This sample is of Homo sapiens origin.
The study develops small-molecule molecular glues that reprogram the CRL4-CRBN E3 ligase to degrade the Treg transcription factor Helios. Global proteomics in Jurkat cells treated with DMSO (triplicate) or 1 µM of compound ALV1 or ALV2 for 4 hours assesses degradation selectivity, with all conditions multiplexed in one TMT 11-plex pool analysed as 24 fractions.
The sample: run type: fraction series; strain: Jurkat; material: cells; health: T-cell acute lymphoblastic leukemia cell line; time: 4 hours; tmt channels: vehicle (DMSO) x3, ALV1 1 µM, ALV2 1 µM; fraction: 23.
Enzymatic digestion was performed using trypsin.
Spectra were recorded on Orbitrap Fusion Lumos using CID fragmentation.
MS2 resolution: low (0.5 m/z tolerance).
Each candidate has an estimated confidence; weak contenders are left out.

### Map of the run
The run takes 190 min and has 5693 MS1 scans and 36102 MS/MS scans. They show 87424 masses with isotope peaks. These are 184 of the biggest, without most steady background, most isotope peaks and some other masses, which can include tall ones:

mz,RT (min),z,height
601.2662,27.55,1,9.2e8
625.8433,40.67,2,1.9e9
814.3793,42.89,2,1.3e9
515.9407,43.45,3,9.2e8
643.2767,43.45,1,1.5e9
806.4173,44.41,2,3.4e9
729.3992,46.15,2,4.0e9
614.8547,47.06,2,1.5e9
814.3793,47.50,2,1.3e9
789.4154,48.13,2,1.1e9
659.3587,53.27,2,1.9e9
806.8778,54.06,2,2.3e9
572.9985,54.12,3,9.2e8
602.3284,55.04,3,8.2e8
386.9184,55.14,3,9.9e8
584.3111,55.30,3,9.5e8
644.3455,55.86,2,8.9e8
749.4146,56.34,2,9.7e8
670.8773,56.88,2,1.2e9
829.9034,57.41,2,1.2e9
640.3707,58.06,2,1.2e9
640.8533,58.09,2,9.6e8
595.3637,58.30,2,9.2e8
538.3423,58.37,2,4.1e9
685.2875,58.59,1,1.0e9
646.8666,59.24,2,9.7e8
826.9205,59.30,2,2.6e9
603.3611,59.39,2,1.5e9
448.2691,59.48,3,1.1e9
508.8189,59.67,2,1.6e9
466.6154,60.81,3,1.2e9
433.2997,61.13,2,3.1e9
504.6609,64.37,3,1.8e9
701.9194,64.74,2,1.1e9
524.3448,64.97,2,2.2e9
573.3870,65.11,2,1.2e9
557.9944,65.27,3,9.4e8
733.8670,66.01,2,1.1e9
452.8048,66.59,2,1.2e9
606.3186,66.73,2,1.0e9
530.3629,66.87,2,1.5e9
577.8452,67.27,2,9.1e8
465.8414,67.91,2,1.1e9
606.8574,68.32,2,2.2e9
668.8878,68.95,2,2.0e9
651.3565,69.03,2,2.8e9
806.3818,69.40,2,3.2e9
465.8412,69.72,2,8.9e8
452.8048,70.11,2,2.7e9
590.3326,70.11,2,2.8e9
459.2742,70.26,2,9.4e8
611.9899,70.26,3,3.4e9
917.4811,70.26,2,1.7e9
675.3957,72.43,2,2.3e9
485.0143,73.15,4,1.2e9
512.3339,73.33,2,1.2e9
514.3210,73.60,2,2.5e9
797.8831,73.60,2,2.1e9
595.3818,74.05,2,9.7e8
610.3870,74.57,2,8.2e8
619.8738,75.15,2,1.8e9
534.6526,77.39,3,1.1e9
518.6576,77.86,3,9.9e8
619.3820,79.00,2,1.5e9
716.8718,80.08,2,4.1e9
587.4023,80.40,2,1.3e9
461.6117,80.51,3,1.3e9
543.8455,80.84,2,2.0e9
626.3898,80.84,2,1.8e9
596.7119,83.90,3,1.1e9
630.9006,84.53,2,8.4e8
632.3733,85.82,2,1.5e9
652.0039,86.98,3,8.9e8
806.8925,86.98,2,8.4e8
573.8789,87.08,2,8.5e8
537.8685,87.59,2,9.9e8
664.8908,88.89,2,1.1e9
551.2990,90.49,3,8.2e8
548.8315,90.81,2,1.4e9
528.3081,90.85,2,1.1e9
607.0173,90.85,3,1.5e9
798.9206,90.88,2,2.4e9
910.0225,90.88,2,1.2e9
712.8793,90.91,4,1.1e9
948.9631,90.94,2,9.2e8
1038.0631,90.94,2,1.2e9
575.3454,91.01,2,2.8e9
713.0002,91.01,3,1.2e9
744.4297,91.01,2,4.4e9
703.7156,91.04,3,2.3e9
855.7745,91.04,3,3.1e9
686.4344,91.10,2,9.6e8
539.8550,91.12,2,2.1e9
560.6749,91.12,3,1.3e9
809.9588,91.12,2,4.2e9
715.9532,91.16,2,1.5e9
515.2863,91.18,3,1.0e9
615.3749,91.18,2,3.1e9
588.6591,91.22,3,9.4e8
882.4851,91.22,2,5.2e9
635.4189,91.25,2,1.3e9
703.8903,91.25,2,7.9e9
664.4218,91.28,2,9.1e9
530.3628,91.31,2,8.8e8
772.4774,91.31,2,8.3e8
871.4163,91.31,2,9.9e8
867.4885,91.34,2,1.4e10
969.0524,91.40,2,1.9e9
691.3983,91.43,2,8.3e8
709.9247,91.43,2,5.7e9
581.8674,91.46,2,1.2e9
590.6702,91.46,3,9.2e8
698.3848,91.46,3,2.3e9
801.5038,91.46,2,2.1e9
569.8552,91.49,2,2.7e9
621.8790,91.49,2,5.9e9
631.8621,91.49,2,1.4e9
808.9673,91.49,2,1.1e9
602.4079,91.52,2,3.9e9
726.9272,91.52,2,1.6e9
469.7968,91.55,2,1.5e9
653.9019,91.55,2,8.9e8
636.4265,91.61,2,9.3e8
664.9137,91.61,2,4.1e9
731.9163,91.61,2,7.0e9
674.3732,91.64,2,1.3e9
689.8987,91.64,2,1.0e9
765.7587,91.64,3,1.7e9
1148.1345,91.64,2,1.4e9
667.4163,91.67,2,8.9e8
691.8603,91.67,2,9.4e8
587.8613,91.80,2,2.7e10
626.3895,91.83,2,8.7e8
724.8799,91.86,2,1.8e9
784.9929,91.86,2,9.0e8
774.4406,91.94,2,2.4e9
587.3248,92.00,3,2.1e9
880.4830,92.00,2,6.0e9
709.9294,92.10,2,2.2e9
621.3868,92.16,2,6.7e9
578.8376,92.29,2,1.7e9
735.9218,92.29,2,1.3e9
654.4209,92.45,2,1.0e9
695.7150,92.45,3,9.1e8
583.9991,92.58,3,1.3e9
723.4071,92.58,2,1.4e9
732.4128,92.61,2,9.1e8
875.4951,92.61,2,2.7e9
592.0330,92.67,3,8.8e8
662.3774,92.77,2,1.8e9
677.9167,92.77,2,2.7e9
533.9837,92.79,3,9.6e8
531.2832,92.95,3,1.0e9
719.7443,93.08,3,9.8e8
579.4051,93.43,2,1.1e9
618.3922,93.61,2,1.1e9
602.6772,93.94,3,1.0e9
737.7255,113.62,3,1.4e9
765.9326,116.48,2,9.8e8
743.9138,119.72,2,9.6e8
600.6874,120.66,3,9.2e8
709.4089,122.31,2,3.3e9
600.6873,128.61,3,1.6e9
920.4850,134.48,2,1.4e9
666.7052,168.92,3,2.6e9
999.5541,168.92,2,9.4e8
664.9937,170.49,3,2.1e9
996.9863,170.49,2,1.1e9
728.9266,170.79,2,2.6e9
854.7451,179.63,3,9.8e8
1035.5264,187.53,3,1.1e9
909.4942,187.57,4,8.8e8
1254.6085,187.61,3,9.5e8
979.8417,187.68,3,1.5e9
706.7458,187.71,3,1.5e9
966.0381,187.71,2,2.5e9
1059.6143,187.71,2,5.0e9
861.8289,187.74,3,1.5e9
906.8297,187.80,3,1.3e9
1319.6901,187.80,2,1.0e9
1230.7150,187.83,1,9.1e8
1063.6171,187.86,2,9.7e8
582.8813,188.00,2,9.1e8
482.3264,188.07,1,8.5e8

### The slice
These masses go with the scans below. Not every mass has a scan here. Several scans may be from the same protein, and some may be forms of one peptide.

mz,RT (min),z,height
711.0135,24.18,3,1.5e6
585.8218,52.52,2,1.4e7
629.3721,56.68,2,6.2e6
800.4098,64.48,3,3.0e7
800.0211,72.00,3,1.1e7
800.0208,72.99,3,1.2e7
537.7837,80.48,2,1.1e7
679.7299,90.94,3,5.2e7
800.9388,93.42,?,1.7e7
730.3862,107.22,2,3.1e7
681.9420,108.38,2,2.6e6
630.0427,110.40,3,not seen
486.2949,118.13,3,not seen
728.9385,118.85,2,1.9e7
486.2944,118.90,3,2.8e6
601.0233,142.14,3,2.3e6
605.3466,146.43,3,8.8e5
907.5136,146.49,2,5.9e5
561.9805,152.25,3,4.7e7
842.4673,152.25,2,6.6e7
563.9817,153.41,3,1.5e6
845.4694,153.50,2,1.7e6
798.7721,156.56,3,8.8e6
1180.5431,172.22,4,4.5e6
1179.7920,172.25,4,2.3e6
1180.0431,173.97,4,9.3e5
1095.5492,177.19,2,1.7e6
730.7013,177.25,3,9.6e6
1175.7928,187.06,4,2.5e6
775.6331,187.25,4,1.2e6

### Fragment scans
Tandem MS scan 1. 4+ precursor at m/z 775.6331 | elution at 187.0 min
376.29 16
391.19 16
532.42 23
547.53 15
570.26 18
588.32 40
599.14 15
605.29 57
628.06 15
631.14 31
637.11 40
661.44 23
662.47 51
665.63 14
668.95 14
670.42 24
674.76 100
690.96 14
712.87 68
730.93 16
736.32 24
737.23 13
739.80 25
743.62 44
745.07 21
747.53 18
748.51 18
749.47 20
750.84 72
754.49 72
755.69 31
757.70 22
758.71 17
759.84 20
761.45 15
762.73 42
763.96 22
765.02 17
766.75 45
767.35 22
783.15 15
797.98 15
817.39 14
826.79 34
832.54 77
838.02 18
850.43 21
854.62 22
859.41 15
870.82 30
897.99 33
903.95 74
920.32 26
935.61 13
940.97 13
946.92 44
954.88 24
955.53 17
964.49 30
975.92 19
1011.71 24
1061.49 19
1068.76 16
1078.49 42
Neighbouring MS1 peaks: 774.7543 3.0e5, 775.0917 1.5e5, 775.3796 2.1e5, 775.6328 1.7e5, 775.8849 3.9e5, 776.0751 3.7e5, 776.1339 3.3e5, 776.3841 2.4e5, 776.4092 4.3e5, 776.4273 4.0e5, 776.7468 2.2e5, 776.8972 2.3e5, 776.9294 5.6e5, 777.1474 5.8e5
Best candidate: [TMT6plex]-WGDWRPHLAM[Oxidation]VLSNLNNNMDVESR
P(correct): 0.99
Peaks accounted for: b15+++ or b9++ (674.76) | b21+++ (903.95) | b17+++ (750.84) | b16+++ (712.87) | y5+ (605.29) | b22+++ (946.92) | y9+ (1078.49) | b3+ (588.32) | b14+++ (637.11) | b13++ (897.99) | y8+ (964.49) | y6+ (736.32) | b15++ (1011.71) | b12++ (854.62) | y7+ (850.43) | y9-NH3+ (1061.49) | b10++ (748.51) | b3-H2O+ or b12+++ (570.26) | b16++ (1068.76) | y3+ (391.19) | b11++ (797.98) | y6+ isotope (737.23)

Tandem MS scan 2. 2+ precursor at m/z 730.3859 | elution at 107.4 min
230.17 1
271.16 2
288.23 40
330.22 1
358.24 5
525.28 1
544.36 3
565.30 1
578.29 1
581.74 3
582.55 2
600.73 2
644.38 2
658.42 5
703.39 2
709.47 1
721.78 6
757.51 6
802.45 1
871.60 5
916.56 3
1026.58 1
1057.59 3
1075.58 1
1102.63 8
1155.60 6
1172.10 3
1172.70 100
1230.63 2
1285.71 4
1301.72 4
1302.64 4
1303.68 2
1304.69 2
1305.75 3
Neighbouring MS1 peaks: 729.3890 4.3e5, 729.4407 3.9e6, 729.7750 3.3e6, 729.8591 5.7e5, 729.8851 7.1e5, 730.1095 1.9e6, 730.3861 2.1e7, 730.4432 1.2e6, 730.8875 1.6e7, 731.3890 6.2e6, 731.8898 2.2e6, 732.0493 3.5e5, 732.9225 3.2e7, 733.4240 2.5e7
Best candidate: [TMT6plex]-QWNVNWDIR
P(correct): 0.99
Peaks accounted for: b7+ (1172.70) | y2+ (288.23) | y8+ (1102.63) | b4+ (757.51) | b7-NH3+ (1155.60) | b5+ (871.60) | b1+ (358.24) | b3+ (658.42) | b8+ (1285.71) | y7+ (916.56) | b6+ (1057.59) | b2+ (544.36) | y5+ (703.39) | y2-NH3+ (271.16) | y6+ (802.45)

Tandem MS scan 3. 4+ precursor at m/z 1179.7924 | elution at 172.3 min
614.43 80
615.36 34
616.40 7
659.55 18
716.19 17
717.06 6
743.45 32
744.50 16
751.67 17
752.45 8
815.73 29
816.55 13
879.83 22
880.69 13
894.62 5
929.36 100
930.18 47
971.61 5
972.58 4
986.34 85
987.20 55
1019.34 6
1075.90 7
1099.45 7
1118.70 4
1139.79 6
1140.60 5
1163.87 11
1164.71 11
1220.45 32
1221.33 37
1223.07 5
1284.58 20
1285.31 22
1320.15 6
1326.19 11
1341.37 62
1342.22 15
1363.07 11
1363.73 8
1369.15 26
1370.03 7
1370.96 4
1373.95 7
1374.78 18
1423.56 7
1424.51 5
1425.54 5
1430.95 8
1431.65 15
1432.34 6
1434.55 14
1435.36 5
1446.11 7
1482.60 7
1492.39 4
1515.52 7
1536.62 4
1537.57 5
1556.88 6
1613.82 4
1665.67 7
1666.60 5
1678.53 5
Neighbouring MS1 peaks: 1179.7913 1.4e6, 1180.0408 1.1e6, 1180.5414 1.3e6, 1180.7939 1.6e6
Best candidate: [TMT6plex]-SDASREELAELAQQVNPEEIQLGEDEDEDEM[Oxidation]DLEPNEVR
P(correct): 0.90
Peaks accounted for: b15++ (929.36) | b16++ or b7-H2O+ (986.34) | y5+ (614.43) | y5+ isotope (615.36) | b20++ (1220.45) | y6+ (743.45) | b13++ (815.73) | b23++ (1369.15) | b14++ (879.83) | b21++ (1284.58) | b10++ (659.55) | b11++ (716.19) | b12++ (751.67) | y6+ isotope (744.50) | b19++ (1163.87) | y24++ or b11+ (1430.95) | y19++ (1139.79) | y8+ (971.61) | y9+ (1118.70)

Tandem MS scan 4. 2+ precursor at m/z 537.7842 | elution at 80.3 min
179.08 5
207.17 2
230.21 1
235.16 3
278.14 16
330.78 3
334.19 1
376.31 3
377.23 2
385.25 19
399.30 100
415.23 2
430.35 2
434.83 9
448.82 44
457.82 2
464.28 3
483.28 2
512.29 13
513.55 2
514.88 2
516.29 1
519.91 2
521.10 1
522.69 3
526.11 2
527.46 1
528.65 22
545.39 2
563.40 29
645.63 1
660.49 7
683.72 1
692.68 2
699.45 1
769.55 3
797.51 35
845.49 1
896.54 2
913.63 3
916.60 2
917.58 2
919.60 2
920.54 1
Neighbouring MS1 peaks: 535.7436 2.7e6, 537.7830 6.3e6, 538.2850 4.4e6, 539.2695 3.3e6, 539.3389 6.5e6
Best candidate: [TMT6plex]-FSVPHVC[Carbamidomethyl]
P(correct): 0.99
Peaks accounted for: b5++ (399.30) | b6++ (448.82) | b5+ (797.51) | b3+ (563.40) | prec-H2O++ (528.65) | y2+ (278.14) | y4+ (512.29) | b4+ (660.49) | y1+ (179.08) | b2+ (464.28) | a5+ (769.55) | b3-H2O+ (545.39) | y3+ (415.23) | b6+ (896.54)

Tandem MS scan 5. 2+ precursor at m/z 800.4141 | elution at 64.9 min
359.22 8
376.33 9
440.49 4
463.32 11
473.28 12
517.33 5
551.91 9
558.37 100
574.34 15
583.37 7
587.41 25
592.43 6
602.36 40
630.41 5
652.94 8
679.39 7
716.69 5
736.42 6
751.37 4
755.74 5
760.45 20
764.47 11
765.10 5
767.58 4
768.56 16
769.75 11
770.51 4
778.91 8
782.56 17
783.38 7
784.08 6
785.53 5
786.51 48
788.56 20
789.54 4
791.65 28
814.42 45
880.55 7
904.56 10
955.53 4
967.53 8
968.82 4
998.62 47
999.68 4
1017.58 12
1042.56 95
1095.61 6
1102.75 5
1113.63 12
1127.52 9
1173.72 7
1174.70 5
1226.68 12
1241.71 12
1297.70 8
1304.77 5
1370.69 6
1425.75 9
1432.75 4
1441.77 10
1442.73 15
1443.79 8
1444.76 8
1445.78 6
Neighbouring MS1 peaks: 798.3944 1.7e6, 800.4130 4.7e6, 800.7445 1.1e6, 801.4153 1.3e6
Best candidate: [TMT6plex]-ENEPDLDALAQR
P(correct): 0.99
Peaks accounted for: y5+ (558.37) | b7+ (1042.56) | y7+ (786.51) | y9+ (998.62) | b5+ (814.42) | b3+ (602.36) | prec-H2O++ (791.65) | y7-H2O+ (768.56) | a3+ (574.34) | b9+ (1226.68) | b8+ (1113.63) | y11+ (1241.71) | b2+ (473.28) | b11+ (1425.75) | y10+ (1127.52) | b10+ (1297.70) | b1+ (359.22) | b8-H2O+ (1095.61) | y9+ isotope (999.68)

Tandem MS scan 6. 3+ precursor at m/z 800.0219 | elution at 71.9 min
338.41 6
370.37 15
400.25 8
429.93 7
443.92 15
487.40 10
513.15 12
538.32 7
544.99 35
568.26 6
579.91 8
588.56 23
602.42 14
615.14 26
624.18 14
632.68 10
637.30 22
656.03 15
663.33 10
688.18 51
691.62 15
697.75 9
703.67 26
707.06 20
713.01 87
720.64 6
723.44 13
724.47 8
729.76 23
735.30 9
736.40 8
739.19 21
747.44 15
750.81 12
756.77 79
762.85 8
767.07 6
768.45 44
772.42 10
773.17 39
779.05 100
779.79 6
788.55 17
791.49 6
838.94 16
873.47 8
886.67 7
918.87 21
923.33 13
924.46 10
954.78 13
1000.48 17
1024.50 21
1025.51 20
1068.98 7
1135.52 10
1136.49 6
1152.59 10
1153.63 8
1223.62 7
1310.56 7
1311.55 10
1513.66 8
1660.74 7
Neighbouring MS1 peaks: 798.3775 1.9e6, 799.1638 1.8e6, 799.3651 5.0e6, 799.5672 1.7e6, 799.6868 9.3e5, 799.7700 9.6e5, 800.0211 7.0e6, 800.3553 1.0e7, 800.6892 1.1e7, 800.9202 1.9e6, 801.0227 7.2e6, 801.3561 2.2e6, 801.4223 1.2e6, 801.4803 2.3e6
Best candidate: [TMT6plex]-GM[Oxidation]PAHFSDSAQTEAC[Carbamidomethyl]YHML
P(correct): 0.98
Peaks accounted for: b17+++ or y12++ (713.01) | y13++ (756.77) | b11++ (688.18) | b8++ (544.99) | b9++ (588.56) | b5+ (739.19) | y8+ (1024.50) | b15++ (918.87) | b6++ (443.92) | y11++ (656.03) | b5++ (370.37) | b10++ (624.18) | b4+ (602.42) | y7+ (923.33) | y5+ (723.44) | b3-H2O+ or y8++ (513.15) | b7++ (487.40) | y9+ (1152.59) | y7+ isotope (924.46) | y9+ isotope (1153.63) | y3+ (400.25) | y10+ (1223.62) | b6+ (886.67) | y11+ (1310.56)

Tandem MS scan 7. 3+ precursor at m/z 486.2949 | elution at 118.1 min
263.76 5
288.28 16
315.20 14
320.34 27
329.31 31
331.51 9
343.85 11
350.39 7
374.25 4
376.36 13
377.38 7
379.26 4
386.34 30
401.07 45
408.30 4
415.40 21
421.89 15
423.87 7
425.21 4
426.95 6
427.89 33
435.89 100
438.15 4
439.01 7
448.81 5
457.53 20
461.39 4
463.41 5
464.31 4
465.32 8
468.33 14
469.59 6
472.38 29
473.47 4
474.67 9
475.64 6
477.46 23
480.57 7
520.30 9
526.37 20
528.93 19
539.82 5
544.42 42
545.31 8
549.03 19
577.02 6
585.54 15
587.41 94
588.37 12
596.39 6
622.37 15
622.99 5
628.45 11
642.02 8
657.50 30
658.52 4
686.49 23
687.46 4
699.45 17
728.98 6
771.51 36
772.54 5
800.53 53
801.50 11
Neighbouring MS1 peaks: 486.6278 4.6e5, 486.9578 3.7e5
Best candidate: [TMT6plex]-VQSLNVDAIIR
P(correct): 0.99
Peaks accounted for: b6++ (435.89) | y5+ (587.41) | y7+ (800.53) | y7++ (401.07) | b3+ (544.42) | b5+ (771.51) | b1+ (329.31) | b4+ (657.50) | b5++ (386.34) | y4+ (472.38) | y6+ (686.49) | b3-H2O+ (526.37) | y8++ (457.53) | b8++ (528.93) | y2+ (288.28) | b9++ (585.54) | y5+ isotope (588.37) | y6++ (343.85) | y7+ isotope (801.50) | b10++ (642.02) | b3+ isotope (545.31) | b5+ isotope (772.54) | y6+ isotope (687.46) | b4+ isotope (658.52) | y4+ isotope (473.47)

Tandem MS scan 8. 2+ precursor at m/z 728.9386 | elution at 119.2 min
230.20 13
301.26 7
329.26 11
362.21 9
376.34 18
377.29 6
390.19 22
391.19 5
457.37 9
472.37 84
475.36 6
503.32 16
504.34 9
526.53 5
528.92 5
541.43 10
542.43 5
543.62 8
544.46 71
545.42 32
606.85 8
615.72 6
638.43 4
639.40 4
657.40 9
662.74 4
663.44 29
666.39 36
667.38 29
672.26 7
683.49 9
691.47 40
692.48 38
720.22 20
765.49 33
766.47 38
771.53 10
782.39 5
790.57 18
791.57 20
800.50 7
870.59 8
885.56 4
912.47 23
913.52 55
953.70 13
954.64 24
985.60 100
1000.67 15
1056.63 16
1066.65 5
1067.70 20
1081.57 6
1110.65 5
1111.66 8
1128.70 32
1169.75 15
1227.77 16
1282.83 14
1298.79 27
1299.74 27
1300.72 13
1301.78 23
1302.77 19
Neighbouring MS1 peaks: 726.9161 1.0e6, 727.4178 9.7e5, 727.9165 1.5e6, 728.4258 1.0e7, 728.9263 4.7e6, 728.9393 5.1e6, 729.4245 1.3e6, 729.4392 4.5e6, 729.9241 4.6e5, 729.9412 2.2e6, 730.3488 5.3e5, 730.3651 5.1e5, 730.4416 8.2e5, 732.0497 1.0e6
Same neutral mass as scan 7, in a different charge state. The peaks in common include scan 7's b1+, b3+, b4+, b5+, y4+ and y7+.
Best candidate: [TMT6plex]-VQSLNVDAIIR
P(correct): 0.99
Peaks accounted for: b7+ (985.60) | y4+ (472.37) | b3+ (544.46) | y8+ (913.52) | y10+ (1128.70) | b3+ isotope (545.42) | prec-H2O++ (720.22) | b8+ (1056.63) | y9+ (1000.67) | b9+ (1169.75) | b10+ (1282.83) | b1+ (329.26) | b5+ (771.53) | b4+ (657.40) | b2+ (457.37) | b6+ (870.59) | y10-NH3+ (1111.66) | y7+ (800.50) | a1+ (301.26) | y7-H2O+ (782.39) | y10-H2O+ (1110.65) | b3-H2O+ (526.53) | b4-H2O+ (639.40)

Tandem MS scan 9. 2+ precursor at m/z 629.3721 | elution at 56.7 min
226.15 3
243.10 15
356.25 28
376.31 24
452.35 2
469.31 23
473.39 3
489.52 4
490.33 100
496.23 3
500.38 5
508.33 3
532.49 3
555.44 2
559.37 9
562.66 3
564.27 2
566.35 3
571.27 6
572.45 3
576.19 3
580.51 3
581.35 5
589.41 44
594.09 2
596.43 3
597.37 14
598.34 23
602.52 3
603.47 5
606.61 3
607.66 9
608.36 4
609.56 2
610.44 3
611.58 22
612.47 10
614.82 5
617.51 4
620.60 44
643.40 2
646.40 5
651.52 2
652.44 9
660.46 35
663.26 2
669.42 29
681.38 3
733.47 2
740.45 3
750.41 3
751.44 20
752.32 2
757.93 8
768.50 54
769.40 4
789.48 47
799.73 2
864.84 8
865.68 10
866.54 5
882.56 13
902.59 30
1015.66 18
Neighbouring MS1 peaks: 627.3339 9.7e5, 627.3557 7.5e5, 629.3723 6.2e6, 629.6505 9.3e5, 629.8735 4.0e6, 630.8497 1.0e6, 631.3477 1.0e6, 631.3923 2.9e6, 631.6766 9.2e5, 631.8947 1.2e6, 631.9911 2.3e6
Best candidate: NQLLEAVNK[TMT6plex]
P(correct): 0.99
Peaks accounted for: y2+ (490.33) | b7+ (768.50) | y5+ (789.48) | y3+ (589.41) | prec-H2O++ (620.60) | y4+ (660.46) | y6+ (902.59) | b6+ (669.42) | b3+ (356.25) | y1+ (376.31) | b5+ (598.34) | b4+ (469.31) | b7-NH3+ (751.44) | y7+ (1015.66) | b2+ (243.10) | b8+ (882.56) | b6-NH3+ (652.44) | b5-NH3+ (581.35) | b7+ isotope (769.40) | a7+ (740.45) | y7++ (508.33) | y2-NH3+ (473.39) | b2-NH3+ (226.15) | b7-H2O+ (750.41) | y4-NH3+ (643.40) | b7-NH3+ isotope (752.32)

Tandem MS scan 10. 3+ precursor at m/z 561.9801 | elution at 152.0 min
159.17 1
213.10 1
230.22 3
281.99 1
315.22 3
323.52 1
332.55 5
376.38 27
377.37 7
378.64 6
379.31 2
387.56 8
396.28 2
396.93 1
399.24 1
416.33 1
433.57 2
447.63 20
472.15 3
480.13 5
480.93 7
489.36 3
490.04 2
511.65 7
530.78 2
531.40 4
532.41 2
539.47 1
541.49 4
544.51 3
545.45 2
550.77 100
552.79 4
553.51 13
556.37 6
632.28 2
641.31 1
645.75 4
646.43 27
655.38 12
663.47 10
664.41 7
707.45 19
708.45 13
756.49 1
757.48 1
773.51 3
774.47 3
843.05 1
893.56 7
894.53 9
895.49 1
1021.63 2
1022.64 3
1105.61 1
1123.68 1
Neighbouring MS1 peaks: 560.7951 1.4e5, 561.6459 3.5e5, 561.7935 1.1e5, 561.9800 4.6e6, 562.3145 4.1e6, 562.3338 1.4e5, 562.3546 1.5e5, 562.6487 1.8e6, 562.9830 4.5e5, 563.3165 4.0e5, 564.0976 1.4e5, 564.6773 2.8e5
Best candidate: [TMT6plex]-TTGAFWQTWK[TMT6plex]
P(correct): 0.99
Peaks accounted for: y1+ (376.38) | b6++ (447.63) | b5+ (707.45) | y3+ (663.47) | b6+ (893.56) | y1+ isotope (377.37) | b7++ (511.65) | prec-H2O+++ (556.37) | y3++ (332.55) | y4-H2O+ (773.51) | y2-H2O+ (544.51) | b7+ (1021.63)

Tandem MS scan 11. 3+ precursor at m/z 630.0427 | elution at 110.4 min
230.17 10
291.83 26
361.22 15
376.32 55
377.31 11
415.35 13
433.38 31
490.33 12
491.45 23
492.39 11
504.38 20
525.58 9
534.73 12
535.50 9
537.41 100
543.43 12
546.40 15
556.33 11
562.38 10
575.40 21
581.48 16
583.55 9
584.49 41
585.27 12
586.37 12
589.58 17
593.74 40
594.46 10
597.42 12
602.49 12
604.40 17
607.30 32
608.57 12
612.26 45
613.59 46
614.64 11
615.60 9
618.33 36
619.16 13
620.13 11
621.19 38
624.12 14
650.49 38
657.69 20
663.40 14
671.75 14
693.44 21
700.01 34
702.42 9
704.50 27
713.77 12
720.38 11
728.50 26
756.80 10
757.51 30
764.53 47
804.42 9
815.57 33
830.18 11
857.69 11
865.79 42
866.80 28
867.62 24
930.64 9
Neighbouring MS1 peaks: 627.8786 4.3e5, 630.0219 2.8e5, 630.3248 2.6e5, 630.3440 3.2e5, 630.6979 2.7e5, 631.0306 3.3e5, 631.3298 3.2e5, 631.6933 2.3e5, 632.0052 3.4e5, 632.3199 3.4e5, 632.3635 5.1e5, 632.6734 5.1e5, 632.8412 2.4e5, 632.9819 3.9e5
Best candidate: [TMT6plex]-K[TMT6plex]LEEDLLVEVSR
P(correct): 0.99
Peaks accounted for: b5++ (537.41) | b9++ (764.53) | b6++ (593.74) | b7++ (650.49) | b8++ (700.01) | y7+ (815.57) | y3+ (361.22) | b3++ (415.35) | y4+ (490.33) | b11++ (857.69) | y8+ or a4+ (930.64) | y6+ (702.42)

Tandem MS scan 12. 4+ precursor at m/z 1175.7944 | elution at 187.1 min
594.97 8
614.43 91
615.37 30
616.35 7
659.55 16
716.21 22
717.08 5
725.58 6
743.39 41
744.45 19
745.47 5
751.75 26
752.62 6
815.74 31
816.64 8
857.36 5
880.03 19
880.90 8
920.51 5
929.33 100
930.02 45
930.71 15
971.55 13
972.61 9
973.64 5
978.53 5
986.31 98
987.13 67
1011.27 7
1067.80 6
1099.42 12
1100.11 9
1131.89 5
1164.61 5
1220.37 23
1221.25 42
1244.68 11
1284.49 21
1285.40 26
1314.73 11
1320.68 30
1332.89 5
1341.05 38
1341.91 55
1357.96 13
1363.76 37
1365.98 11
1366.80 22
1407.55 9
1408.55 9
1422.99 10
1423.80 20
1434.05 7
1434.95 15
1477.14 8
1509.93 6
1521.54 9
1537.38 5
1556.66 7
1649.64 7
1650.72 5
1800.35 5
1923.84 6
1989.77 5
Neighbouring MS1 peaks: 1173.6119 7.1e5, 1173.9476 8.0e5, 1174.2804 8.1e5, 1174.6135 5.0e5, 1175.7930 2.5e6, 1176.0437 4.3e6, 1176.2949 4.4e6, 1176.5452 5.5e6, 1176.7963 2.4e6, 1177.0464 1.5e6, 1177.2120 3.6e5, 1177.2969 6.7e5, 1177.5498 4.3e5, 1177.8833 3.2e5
Compared with scan 3, this peptide measures about 15.99 Da lighter. Recurring here: scan 3's b12++, b13++, b15++, b20++, b21++, y5+, y6+ and y8+. Shifted by that mass, divided by the ion's charge: scan 3's y19++ to 1131.89.
Best candidate: [TMT6plex]-SDASREELAELAQQVNPEEIQLGEDEDEDEMDLEPNEVR
P(correct): 0.90
Peaks accounted for: b15++ (929.33) | b16++ (986.31) | y5+ (614.43) | y6+ (743.39) | b22++ (1341.05) | b13++ (815.74) | y5+ isotope (615.37) | b12++ (751.75) | b20++ (1220.37) | b11++ (716.21) | b21++ (1284.49) | y37+++ (1423.80) | y6+ isotope (744.45) | b10++ (659.55) | y8+ (971.55) | b18++ or b8-H2O+ (1099.42) | y23++ (1365.98) | y24++ (1422.99) | y8+ isotope (972.61) | b9++ (594.97) | b24++ (1434.05) | b6-H2O+ (857.36) | y19++ (1131.89)

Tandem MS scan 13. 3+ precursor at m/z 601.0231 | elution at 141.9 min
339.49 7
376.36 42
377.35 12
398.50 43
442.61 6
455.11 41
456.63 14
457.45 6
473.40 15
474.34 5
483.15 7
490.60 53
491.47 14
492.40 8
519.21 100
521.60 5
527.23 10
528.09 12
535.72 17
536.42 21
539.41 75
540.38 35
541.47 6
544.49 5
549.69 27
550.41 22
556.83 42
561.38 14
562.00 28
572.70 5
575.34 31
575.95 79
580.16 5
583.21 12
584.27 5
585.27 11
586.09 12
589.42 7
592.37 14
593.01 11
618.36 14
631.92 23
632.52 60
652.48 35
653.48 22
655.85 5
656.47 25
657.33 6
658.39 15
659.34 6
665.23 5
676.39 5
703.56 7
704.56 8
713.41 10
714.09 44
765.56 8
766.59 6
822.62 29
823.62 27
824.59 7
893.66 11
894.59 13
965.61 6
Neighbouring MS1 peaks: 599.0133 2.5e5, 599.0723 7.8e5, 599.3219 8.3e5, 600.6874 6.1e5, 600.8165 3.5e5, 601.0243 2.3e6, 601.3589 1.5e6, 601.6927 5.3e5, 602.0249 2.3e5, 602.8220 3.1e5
Best candidate: [TMT6plex]-EDAIHLAGLIYK[TMT6plex]
P(correct): 0.98
Peaks accounted for: b8++ (519.21) | y2+ (539.41) | b7++ (490.60) | b5++ (398.50) | y1+ (376.36) | b6++ (455.11) | y3+ (652.48) | y2+ isotope (540.38) | b9++ (575.34) | y5+ (822.62) | b10++ (631.92) | b4+ (658.39) | y1+ isotope (377.35) | y6+ (893.66) | b3-H2O+ (527.23) | y4+ (765.56) | b4+ isotope (659.34)

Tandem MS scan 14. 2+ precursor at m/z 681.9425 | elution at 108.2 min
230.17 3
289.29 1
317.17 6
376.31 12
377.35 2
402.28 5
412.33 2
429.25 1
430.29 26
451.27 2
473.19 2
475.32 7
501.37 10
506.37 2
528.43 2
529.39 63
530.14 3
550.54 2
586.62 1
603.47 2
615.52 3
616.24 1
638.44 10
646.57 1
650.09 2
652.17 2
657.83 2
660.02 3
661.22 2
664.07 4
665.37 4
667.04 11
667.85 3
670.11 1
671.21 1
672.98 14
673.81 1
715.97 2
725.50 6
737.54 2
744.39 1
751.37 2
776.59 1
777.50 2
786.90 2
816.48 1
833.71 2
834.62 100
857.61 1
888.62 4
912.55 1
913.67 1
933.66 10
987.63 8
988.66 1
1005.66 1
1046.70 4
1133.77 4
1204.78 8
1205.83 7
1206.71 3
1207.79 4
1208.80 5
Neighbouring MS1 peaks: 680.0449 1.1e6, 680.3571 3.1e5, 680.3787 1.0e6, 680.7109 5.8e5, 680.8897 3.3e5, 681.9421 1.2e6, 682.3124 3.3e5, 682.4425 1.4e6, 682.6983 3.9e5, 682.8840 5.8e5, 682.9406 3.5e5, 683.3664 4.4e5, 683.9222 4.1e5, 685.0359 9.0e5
Best candidate: [TMT6plex]-SLVPVYVK[TMT6plex]
P(correct): 0.99
Peaks accounted for: y5+ (834.62) | b3+ (529.39) | b2+ (430.29) | prec-H2O++ (672.98) | y1+ (376.31) | y6+ (933.66) | y3+ (638.44) | a3+ (501.37) | b7+ (987.63) | y2+ (475.32) | b1+ (317.17) | b5+ (725.50) | a2+ (402.28) | b6+ (888.62) | y7+ (1046.70) | y4+ (737.54) | y1+ isotope (377.35) | b7+ isotope (988.66)

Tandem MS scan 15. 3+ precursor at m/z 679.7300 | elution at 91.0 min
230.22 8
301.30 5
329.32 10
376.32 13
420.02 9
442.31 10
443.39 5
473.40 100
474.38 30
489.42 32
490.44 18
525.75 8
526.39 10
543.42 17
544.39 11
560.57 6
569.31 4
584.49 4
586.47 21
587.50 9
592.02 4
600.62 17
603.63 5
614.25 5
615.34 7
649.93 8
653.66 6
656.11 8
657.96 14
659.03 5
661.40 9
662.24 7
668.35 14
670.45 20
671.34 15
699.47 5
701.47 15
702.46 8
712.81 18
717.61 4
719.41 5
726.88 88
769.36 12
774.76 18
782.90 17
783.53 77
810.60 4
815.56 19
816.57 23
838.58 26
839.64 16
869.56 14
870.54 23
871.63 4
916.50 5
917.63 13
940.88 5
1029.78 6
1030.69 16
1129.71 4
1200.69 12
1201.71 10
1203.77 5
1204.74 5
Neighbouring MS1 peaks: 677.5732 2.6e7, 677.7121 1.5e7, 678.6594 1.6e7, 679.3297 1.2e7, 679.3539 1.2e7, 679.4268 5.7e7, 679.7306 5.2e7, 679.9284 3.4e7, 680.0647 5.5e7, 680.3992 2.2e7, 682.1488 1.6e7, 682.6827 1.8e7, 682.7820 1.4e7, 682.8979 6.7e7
Best candidate: [TMT6plex]-SLATVHPDSSNLIPK[TMT6plex]
P(correct): 0.99
Peaks accounted for: y2+ (473.40) | b12++ (726.88) | y2+ isotope (474.38) | b6+ (838.58) | y3+ (586.47) | y9++ (600.62) | b13++ (782.90) | b6+ isotope (839.64) | b5+ (701.47) | y1+ (376.32) | b7-H2O+ (917.63) | y12++ (769.36) | b6++ (420.02) | y3+ isotope (587.50) | b8++ (525.75) | b5+ isotope (702.46) | y4+ (699.47) | b4-H2O+ (584.49) | b9++ (569.31) | b12-H2O++ (717.61) | a6+ (810.60)

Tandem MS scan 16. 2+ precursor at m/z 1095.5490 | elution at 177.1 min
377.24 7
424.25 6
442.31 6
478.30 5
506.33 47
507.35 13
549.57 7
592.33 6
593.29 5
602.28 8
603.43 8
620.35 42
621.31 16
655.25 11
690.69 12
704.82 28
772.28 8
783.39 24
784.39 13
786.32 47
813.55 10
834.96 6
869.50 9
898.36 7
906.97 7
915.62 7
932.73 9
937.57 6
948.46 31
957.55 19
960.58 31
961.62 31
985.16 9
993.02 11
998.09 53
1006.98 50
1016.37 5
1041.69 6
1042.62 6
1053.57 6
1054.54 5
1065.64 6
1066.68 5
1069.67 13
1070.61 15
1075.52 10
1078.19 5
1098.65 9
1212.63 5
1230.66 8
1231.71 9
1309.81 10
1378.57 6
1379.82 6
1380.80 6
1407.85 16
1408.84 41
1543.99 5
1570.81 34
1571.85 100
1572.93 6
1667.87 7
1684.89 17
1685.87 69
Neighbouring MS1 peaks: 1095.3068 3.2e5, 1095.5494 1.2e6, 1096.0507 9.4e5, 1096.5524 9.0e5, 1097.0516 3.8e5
Best candidate: [TMT6plex]-FEPPLFHPNVYPSGTVC[Carbamidomethyl]
P(correct): 0.99
Peaks accounted for: b2+ (506.33) | y6+ (620.35) | b11+ (1570.81) | b6+ (960.58) | y7+ (783.39) | y15+ (1684.89) | b10+ (1407.85) | y6+ isotope (621.31) | y7+ isotope (784.39) | a7+ (1069.67) | b2+ isotope (507.35) | b5+ (813.55) | y10-H2O+ (1075.52) | a6+ (932.73) | y11+ (1230.66) | b3+ (603.43) | y6-H2O+ (602.28) | b1+ (377.24) | a10+ (1379.82) | a2+ (478.30) | y11-H2O+ (1212.63)

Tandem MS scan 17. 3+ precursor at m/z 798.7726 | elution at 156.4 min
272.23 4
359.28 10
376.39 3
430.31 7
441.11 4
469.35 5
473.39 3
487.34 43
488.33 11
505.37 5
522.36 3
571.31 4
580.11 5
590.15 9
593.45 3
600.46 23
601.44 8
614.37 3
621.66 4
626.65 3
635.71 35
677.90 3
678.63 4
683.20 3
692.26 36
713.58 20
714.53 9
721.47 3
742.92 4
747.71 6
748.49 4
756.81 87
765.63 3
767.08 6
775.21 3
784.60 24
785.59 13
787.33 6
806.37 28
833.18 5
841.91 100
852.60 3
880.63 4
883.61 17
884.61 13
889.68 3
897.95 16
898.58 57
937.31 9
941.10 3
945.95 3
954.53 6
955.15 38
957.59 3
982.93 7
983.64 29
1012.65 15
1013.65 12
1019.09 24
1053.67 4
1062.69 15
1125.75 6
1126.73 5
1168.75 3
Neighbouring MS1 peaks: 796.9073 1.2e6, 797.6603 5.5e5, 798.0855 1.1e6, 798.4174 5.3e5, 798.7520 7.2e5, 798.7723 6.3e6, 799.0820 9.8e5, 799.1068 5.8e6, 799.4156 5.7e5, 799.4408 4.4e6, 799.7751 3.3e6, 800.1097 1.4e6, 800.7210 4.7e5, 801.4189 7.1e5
Best candidate: [TMT6plex]-LLHTADTC[Carbamidomethyl]QLEVALIGASPR
P(correct): 0.99
Peaks accounted for: b13++ (841.91) | b11++ (756.81) | y5+ (487.34) | b10++ (692.26) | b9++ (635.71) | b12++ or y15-H2O++ (806.37) | y8+ (784.60) | y6+ (600.46) | y7+ (713.58) | y9+ (883.61) | b14++ (897.95) | y10+ (1012.65) | y8+ isotope (785.59) | y10+ isotope (1013.65) | y5+ isotope (488.33) | y3+ (359.28) | y7+ isotope (714.53) | y6+ isotope (601.44) | y4+ (430.31) | y11+ (1125.75) | b15++ (954.53) | y11+ isotope (1126.73) | y5-H2O+ (469.35) | y2+ (272.23) | b6+ (880.63) | b5+ (765.63) | a6+ (852.60) | b3+ (593.45)

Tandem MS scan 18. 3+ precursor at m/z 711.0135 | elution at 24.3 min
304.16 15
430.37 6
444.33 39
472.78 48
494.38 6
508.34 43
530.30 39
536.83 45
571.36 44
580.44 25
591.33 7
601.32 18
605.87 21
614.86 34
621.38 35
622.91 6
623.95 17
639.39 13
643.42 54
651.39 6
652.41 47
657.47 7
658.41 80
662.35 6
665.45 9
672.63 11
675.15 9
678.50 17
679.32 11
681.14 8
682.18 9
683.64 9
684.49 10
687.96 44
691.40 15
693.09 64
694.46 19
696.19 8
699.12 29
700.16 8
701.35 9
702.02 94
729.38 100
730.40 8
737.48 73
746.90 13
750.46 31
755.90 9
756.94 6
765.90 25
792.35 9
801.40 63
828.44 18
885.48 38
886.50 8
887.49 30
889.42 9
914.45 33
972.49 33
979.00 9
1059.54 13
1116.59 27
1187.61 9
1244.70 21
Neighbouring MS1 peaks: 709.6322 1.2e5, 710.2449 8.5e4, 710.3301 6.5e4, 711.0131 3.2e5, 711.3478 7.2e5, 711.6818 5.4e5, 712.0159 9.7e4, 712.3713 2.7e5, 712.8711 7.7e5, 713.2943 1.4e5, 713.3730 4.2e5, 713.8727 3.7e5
Best candidate: [TMT6plex]-YVEEHGAGSSGVAGAPEER
P(correct): 0.99
Peaks accounted for: y7+ (729.38) | b12++ (702.02) | y6+ (658.41) | b13++ (737.48) | b12-H2O++ (693.09) | b15++ (801.40) | b11-H2O++ (643.42) | b6++ (472.78) | b11++ (652.41) | b8++ (536.83) | b9-H2O++ (571.36) | b7++ (508.34) | b5++ (444.33) | y4+ (530.30) | y9+ (885.48) | b3+ (621.38) | y10+ (972.49) | b17++ (914.45) | b4+ (750.46) | b5+ (887.49) | y12+ (1116.59) | b14++ (765.90) | b9++ or y18+++ (580.44) | y14+ (1244.70) | y8+ (828.44) | y5+ (601.32) | b10++ (623.95) | y15++ (691.40) | y2+ (304.16) | y11+ (1059.54) | y16-H2O++ (746.90) | y13+ (1187.61) | b18++ (979.00) | y16++ (755.90) | y9+ isotope (886.50) | y7+ isotope (730.40) | y14++ (622.91)

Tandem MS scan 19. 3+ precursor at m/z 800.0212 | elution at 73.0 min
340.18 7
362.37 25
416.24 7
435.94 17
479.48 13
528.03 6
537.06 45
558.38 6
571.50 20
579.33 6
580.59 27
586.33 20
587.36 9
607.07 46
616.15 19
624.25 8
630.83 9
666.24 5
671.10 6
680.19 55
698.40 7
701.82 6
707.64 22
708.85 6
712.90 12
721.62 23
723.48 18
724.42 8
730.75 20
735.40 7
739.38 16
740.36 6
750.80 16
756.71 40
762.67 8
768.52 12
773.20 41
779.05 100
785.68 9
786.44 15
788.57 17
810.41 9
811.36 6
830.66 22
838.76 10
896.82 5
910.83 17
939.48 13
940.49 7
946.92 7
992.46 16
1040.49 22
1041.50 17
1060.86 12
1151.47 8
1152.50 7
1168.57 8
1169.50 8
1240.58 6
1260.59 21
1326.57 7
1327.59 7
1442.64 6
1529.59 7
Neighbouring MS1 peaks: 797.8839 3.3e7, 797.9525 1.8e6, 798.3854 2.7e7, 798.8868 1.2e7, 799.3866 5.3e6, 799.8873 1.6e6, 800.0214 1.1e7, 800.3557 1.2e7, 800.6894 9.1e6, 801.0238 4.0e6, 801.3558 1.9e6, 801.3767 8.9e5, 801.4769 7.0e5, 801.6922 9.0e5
Best candidate: [TMT6plex]-GMPAHFSDSAQTEAC[Carbamidomethyl]YHM[Oxidation]L
P(correct): 0.99
Peaks accounted for: b11++ (680.19) | b10-H2O++ (607.07) | b8++ (537.06) | b18+++ (756.71) | b9++ (580.59) | b5++ (362.37) | y12++ or b12-H2O++ (721.62) | b14++ (830.66) | b17+++ (707.64) | y8+ (1040.49) | b12++ (730.75) | b4+ (586.33) | b9-H2O++ (571.50) | b10++ (616.15) | b5+ (723.48) | y8+ isotope (1041.50) | b6++ (435.94) | b15++ (910.83) | y5+ (739.38) | y7+ (939.48) | b7++ (479.48) | b17++ (1060.86) | y14++ (838.76) | y6+ (810.41) | b4+ isotope (587.36) | y9+ (1168.57) | b5+ isotope (724.42) | y9-NH3+ (1151.47) | y7+ isotope (940.49) | y3+ (416.24) | y11+ (1326.57) | b11-H2O++ (671.10) | y5+ isotope (740.36) | y4+ (579.33) | b12-NH3+ (1442.64) | a4+ (558.38)

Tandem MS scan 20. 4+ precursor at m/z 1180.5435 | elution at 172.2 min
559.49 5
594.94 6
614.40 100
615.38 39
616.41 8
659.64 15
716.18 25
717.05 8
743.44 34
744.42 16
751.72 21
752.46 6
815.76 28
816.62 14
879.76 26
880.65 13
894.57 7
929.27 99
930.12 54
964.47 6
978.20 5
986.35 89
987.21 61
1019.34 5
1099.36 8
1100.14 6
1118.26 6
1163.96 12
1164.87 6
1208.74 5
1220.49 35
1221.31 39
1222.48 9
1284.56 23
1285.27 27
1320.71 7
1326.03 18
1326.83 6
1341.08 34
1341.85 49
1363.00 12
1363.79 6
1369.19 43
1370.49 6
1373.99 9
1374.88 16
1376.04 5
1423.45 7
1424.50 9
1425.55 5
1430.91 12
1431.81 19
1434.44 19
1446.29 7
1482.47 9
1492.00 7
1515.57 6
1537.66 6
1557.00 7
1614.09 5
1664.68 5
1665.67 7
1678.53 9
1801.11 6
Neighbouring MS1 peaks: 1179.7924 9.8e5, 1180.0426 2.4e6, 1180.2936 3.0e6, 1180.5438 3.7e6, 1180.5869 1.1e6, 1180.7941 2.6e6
Best candidate: [TMT6plex]-SDASREELAELAQQVN[Deamidated]PEEIQLGEDEDEDEM[Oxidation]DLEPNEVR picked at isotope +2
P(correct): 0.30
Next best: [TMT6plex]-SDASREELAELAQ[Deamidated]QVNPEEIQLGEDEDEDEM[Oxidation]DLEPNEVR picked at isotope +2 (0.25); [TMT6plex]-SDASREELAELAQQVNPEEIQLGEDEDEDEM[Oxidation]DLEPNEVR picked at isotope +3 (0.15); [TMT6plex]-SDASREELAELAQQ[Deamidated]VNPEEIQLGEDEDEDEM[Oxidation]DLEPNEVR picked at isotope +2 (0.15); anything else (0.15)
Fragments explained for the leading candidate: y5+ (614.40) | b15++ (929.27) | b16++ or b7-H2O+ (986.35) | y5+ isotope (615.38) | b20++ (1220.49) | b22++ (1341.08) | y6+ (743.44) | b13++ (815.76) | b14++ (879.76) | b11++ (716.18) | b21++ (1284.56) | b12++ (751.72) | b24++ (1434.44) | y6+ isotope (744.42) | b10++ (659.64) | b11+ or y24++ (1430.91) | b19++ (1163.96) | b28++ (1678.53) | y23++ (1373.99) | b25++ (1492.00) | b9++ (594.94) | b8++ (559.49) | b27++ (1614.09)

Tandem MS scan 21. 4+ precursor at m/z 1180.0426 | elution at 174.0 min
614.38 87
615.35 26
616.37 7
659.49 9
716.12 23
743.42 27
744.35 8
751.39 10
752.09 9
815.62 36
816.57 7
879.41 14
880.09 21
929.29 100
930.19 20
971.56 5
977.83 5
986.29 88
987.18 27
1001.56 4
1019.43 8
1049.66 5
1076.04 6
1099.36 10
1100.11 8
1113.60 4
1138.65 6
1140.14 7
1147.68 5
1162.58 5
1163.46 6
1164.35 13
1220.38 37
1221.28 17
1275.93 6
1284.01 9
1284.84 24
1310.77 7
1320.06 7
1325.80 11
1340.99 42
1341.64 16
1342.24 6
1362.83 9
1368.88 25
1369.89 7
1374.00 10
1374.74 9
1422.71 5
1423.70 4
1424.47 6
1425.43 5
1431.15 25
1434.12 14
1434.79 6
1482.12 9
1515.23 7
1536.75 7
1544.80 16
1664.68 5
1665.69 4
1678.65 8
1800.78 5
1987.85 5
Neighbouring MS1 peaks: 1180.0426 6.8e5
Best candidate: [TMT6plex]-SDASREELAELAQQVNPEEIQLGEDEDEDEM[Oxidation]DLEPNEVR picked at isotope +1
P(correct): 0.60
Next best: [TMT6plex]-SDASREELAELAQQVN[Deamidated]PEEIQLGEDEDEDEM[Oxidation]DLEPNEVR (0.10); [TMT6plex]-SDASREELAELAQQVNPEEIQ[Deamidated]LGEDEDEDEM[Oxidation]DLEPNEVR (0.05); [TMT6plex]-SDASREELAELAQQ[Deamidated]VNPEEIQLGEDEDEDEM[Oxidation]DLEPNEVR (0.05); anything else (0.20)
Fragments explained for the leading candidate: b15++ (929.29) | b16++ (986.29) | y5+ (614.38) | b22++ (1340.99) | b20++ (1220.38) | b13++ (815.62) | y6+ (743.42) | y5+ isotope (615.35) | b11++ (716.12) | b14++ (879.41) | b24++ (1434.12) | b12++ (751.39) | y23++ (1374.00) | b18++ (1099.36) | y11+ (1362.83) | b21++ (1284.01) | b10++ (659.49) | y6+ isotope (744.35) | y8+ (971.56)

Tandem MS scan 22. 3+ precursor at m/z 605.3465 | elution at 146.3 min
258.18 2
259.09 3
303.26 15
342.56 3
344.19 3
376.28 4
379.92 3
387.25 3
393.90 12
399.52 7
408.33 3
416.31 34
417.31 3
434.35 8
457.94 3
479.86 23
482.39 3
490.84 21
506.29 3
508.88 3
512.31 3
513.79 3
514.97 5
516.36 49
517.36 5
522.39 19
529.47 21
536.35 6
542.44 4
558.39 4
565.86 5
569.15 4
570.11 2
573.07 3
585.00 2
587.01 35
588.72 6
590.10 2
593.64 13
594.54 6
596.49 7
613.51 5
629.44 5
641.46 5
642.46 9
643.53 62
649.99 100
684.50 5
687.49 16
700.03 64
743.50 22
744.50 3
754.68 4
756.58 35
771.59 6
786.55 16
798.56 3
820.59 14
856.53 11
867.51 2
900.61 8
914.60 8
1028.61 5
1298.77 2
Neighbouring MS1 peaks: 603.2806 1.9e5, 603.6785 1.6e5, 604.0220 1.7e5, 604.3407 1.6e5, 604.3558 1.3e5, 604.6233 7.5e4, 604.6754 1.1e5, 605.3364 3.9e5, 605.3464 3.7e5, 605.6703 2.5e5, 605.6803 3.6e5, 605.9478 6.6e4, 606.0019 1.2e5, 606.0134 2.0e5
Best candidate: [TMT6plex]-SIQEVQEELLLQR
P(correct): 0.99
Peaks accounted for: b10++ (700.03) | b9++ (643.53) | b8++ (587.01) | b11++ (756.58) | y3+ (416.31) | y4+ (529.47) | b7++ (522.39) | b4+ (687.49) | b5+ (786.55) | y2+ (303.26) | b12++ (820.59) | b5++ (393.90) | y5+ (642.46) | y7+ (900.61) | b6+ (914.60) | y6+ (771.59) | y8+ (1028.61) | y8++ (514.97) | b3+ (558.39) | b6++ (457.94) | y3+ isotope (417.31)

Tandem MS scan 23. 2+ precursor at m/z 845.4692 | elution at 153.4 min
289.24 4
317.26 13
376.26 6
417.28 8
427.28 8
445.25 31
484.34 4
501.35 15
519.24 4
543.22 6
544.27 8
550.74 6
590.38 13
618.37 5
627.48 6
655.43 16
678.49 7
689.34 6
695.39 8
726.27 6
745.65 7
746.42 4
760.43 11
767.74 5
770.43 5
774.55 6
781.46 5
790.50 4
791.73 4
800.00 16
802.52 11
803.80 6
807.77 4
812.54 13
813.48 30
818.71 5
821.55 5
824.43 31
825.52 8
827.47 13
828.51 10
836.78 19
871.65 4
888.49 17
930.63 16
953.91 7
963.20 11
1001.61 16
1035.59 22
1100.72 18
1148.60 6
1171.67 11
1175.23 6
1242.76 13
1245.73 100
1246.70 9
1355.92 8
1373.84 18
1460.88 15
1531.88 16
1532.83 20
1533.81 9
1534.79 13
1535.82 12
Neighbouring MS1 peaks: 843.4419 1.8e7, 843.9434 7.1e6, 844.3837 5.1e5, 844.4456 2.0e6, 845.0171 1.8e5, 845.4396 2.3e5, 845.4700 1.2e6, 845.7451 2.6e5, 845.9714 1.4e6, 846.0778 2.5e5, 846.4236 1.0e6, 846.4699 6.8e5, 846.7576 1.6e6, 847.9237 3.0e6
Best candidate: [TMT6plex]-SQPLFQAVAAIC[Carbamidomethyl]R
P(correct): 0.99
Peaks accounted for: y11+ (1245.73) | b2+ (445.25) | y9+ (1035.59) | prec-H2O++ (836.78) | b8+ (1100.72) | y12+ (1373.84) | y8+ (888.49) | b4+ (655.43) | b7+ (1001.61) | b6+ (930.63) | y4-H2O+ (501.35) | b10+ (1242.76) | y5+ (590.38) | b1+ (317.26) | b5+ (802.52) | y7+ (760.43) | b9+ (1171.67) | y11+ isotope (1246.70) | b11+ (1355.92) | a2+ (417.28) | b2-H2O+ (427.28) | y10+ (1148.60) | a4+ (627.48) | a5+ (774.55) | y6+ (689.34) | a1+ (289.24) | y4+ (519.24)

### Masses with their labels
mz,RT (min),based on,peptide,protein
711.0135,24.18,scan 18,[TMT6plex]-YVEEHGAGSSGVAGAPEER,CIC
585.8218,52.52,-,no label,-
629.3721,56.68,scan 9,NQLLEAVNK[TMT6plex],KNSTRN
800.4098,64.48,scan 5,[TMT6plex]-ENEPDLDALAQR,CEP295
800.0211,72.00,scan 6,[TMT6plex]-GM[Oxidation]PAHFSDSAQTEAC[Carbamidomethyl]YHML,FERMT3
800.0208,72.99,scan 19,[TMT6plex]-GMPAHFSDSAQTEAC[Carbamidomethyl]YHM[Oxidation]L,FERMT3
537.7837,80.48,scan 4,[TMT6plex]-FSVPHVC[Carbamidomethyl],SEC16A
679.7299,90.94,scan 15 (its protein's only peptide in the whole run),[TMT6plex]-SLATVHPDSSNLIPK[TMT6plex],SFXN4 (rests on one peptide)
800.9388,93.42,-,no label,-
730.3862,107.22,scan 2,[TMT6plex]-QWNVNWDIR,FERMT3
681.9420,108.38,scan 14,[TMT6plex]-SLVPVYVK[TMT6plex],ADNP2
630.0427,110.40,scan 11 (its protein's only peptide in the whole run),[TMT6plex]-K[TMT6plex]LEEDLLVEVSR,CHKB (rests on one peptide)
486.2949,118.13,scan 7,[TMT6plex]-VQSLNVDAIIR,XAB2
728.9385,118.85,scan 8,[TMT6plex]-VQSLNVDAIIR,XAB2
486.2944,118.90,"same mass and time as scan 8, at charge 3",[TMT6plex]-VQSLNVDAIIR,XAB2
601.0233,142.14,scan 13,[TMT6plex]-EDAIHLAGLIYK[TMT6plex],MYO7B
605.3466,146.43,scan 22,[TMT6plex]-SIQEVQEELLLQR,CEP295
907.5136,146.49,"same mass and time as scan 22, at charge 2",[TMT6plex]-SIQEVQEELLLQR,CEP295
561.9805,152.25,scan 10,[TMT6plex]-TTGAFWQTWK[TMT6plex],XAB2
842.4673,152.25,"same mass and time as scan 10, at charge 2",[TMT6plex]-TTGAFWQTWK[TMT6plex],XAB2
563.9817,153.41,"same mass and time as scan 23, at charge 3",[TMT6plex]-SQPLFQAVAAIC[Carbamidomethyl]R,FERMT3
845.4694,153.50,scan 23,[TMT6plex]-SQPLFQAVAAIC[Carbamidomethyl]R,FERMT3
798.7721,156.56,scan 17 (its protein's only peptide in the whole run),[TMT6plex]-LLHTADTC[Carbamidomethyl]QLEVALIGASPR,GLMP (rests on one peptide)
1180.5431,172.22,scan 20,[TMT6plex]-SDASREELAELAQQVN[Deamidated]PEEIQLGEDEDEDEM[Oxidation]DLEPNEVR picked at isotope +2 (uncertain),XAB2
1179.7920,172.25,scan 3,[TMT6plex]-SDASREELAELAQQVNPEEIQLGEDEDEDEM[Oxidation]DLEPNEVR,XAB2
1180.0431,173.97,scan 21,[TMT6plex]-SDASREELAELAQQVNPEEIQLGEDEDEDEM[Oxidation]DLEPNEVR picked at isotope +1 (modification uncertain),XAB2
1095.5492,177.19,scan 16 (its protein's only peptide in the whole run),[TMT6plex]-FEPPLFHPNVYPSGTVC[Carbamidomethyl],UBE2I (rests on one peptide)
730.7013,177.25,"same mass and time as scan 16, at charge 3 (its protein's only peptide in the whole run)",[TMT6plex]-FEPPLFHPNVYPSGTVC[Carbamidomethyl],UBE2I (rests on one peptide)
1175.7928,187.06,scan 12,[TMT6plex]-SDASREELAELAQQVNPEEIQLGEDEDEDEMDLEPNEVR,XAB2
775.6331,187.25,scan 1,[TMT6plex]-WGDWRPHLAM[Oxidation]VLSNLNNNMDVESR,SEC16A

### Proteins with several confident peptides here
- Scans 1 and 4: 2 peptides of Protein transport protein Sec16A (SEC16A, O15027). These scans cover residues 1445-1451 and 1698-1721 of its 2357 residues.
- Scans 2, 6, 19 and 23: 3 peptides of Fermitin family homolog 3 (FERMT3, Q86UX7). These scans cover residues 117-129, 180-198 and 599-607 of its 667 residues.
- Scans 3, 7, 8, 10, 12, 20 and 21: 3 peptides of Pre-mRNA-splicing factor SYF1 (XAB2, Q9HCS7). These scans cover residues 235-245, 699-708 and 800-838 of its 855 residues.
- Scans 5 and 22: 2 peptides of Centrosomal protein of 295 kDa (CEP295, Q9C0D2). These scans cover residues 102-113 and 1521-1533 of its 2601 residues.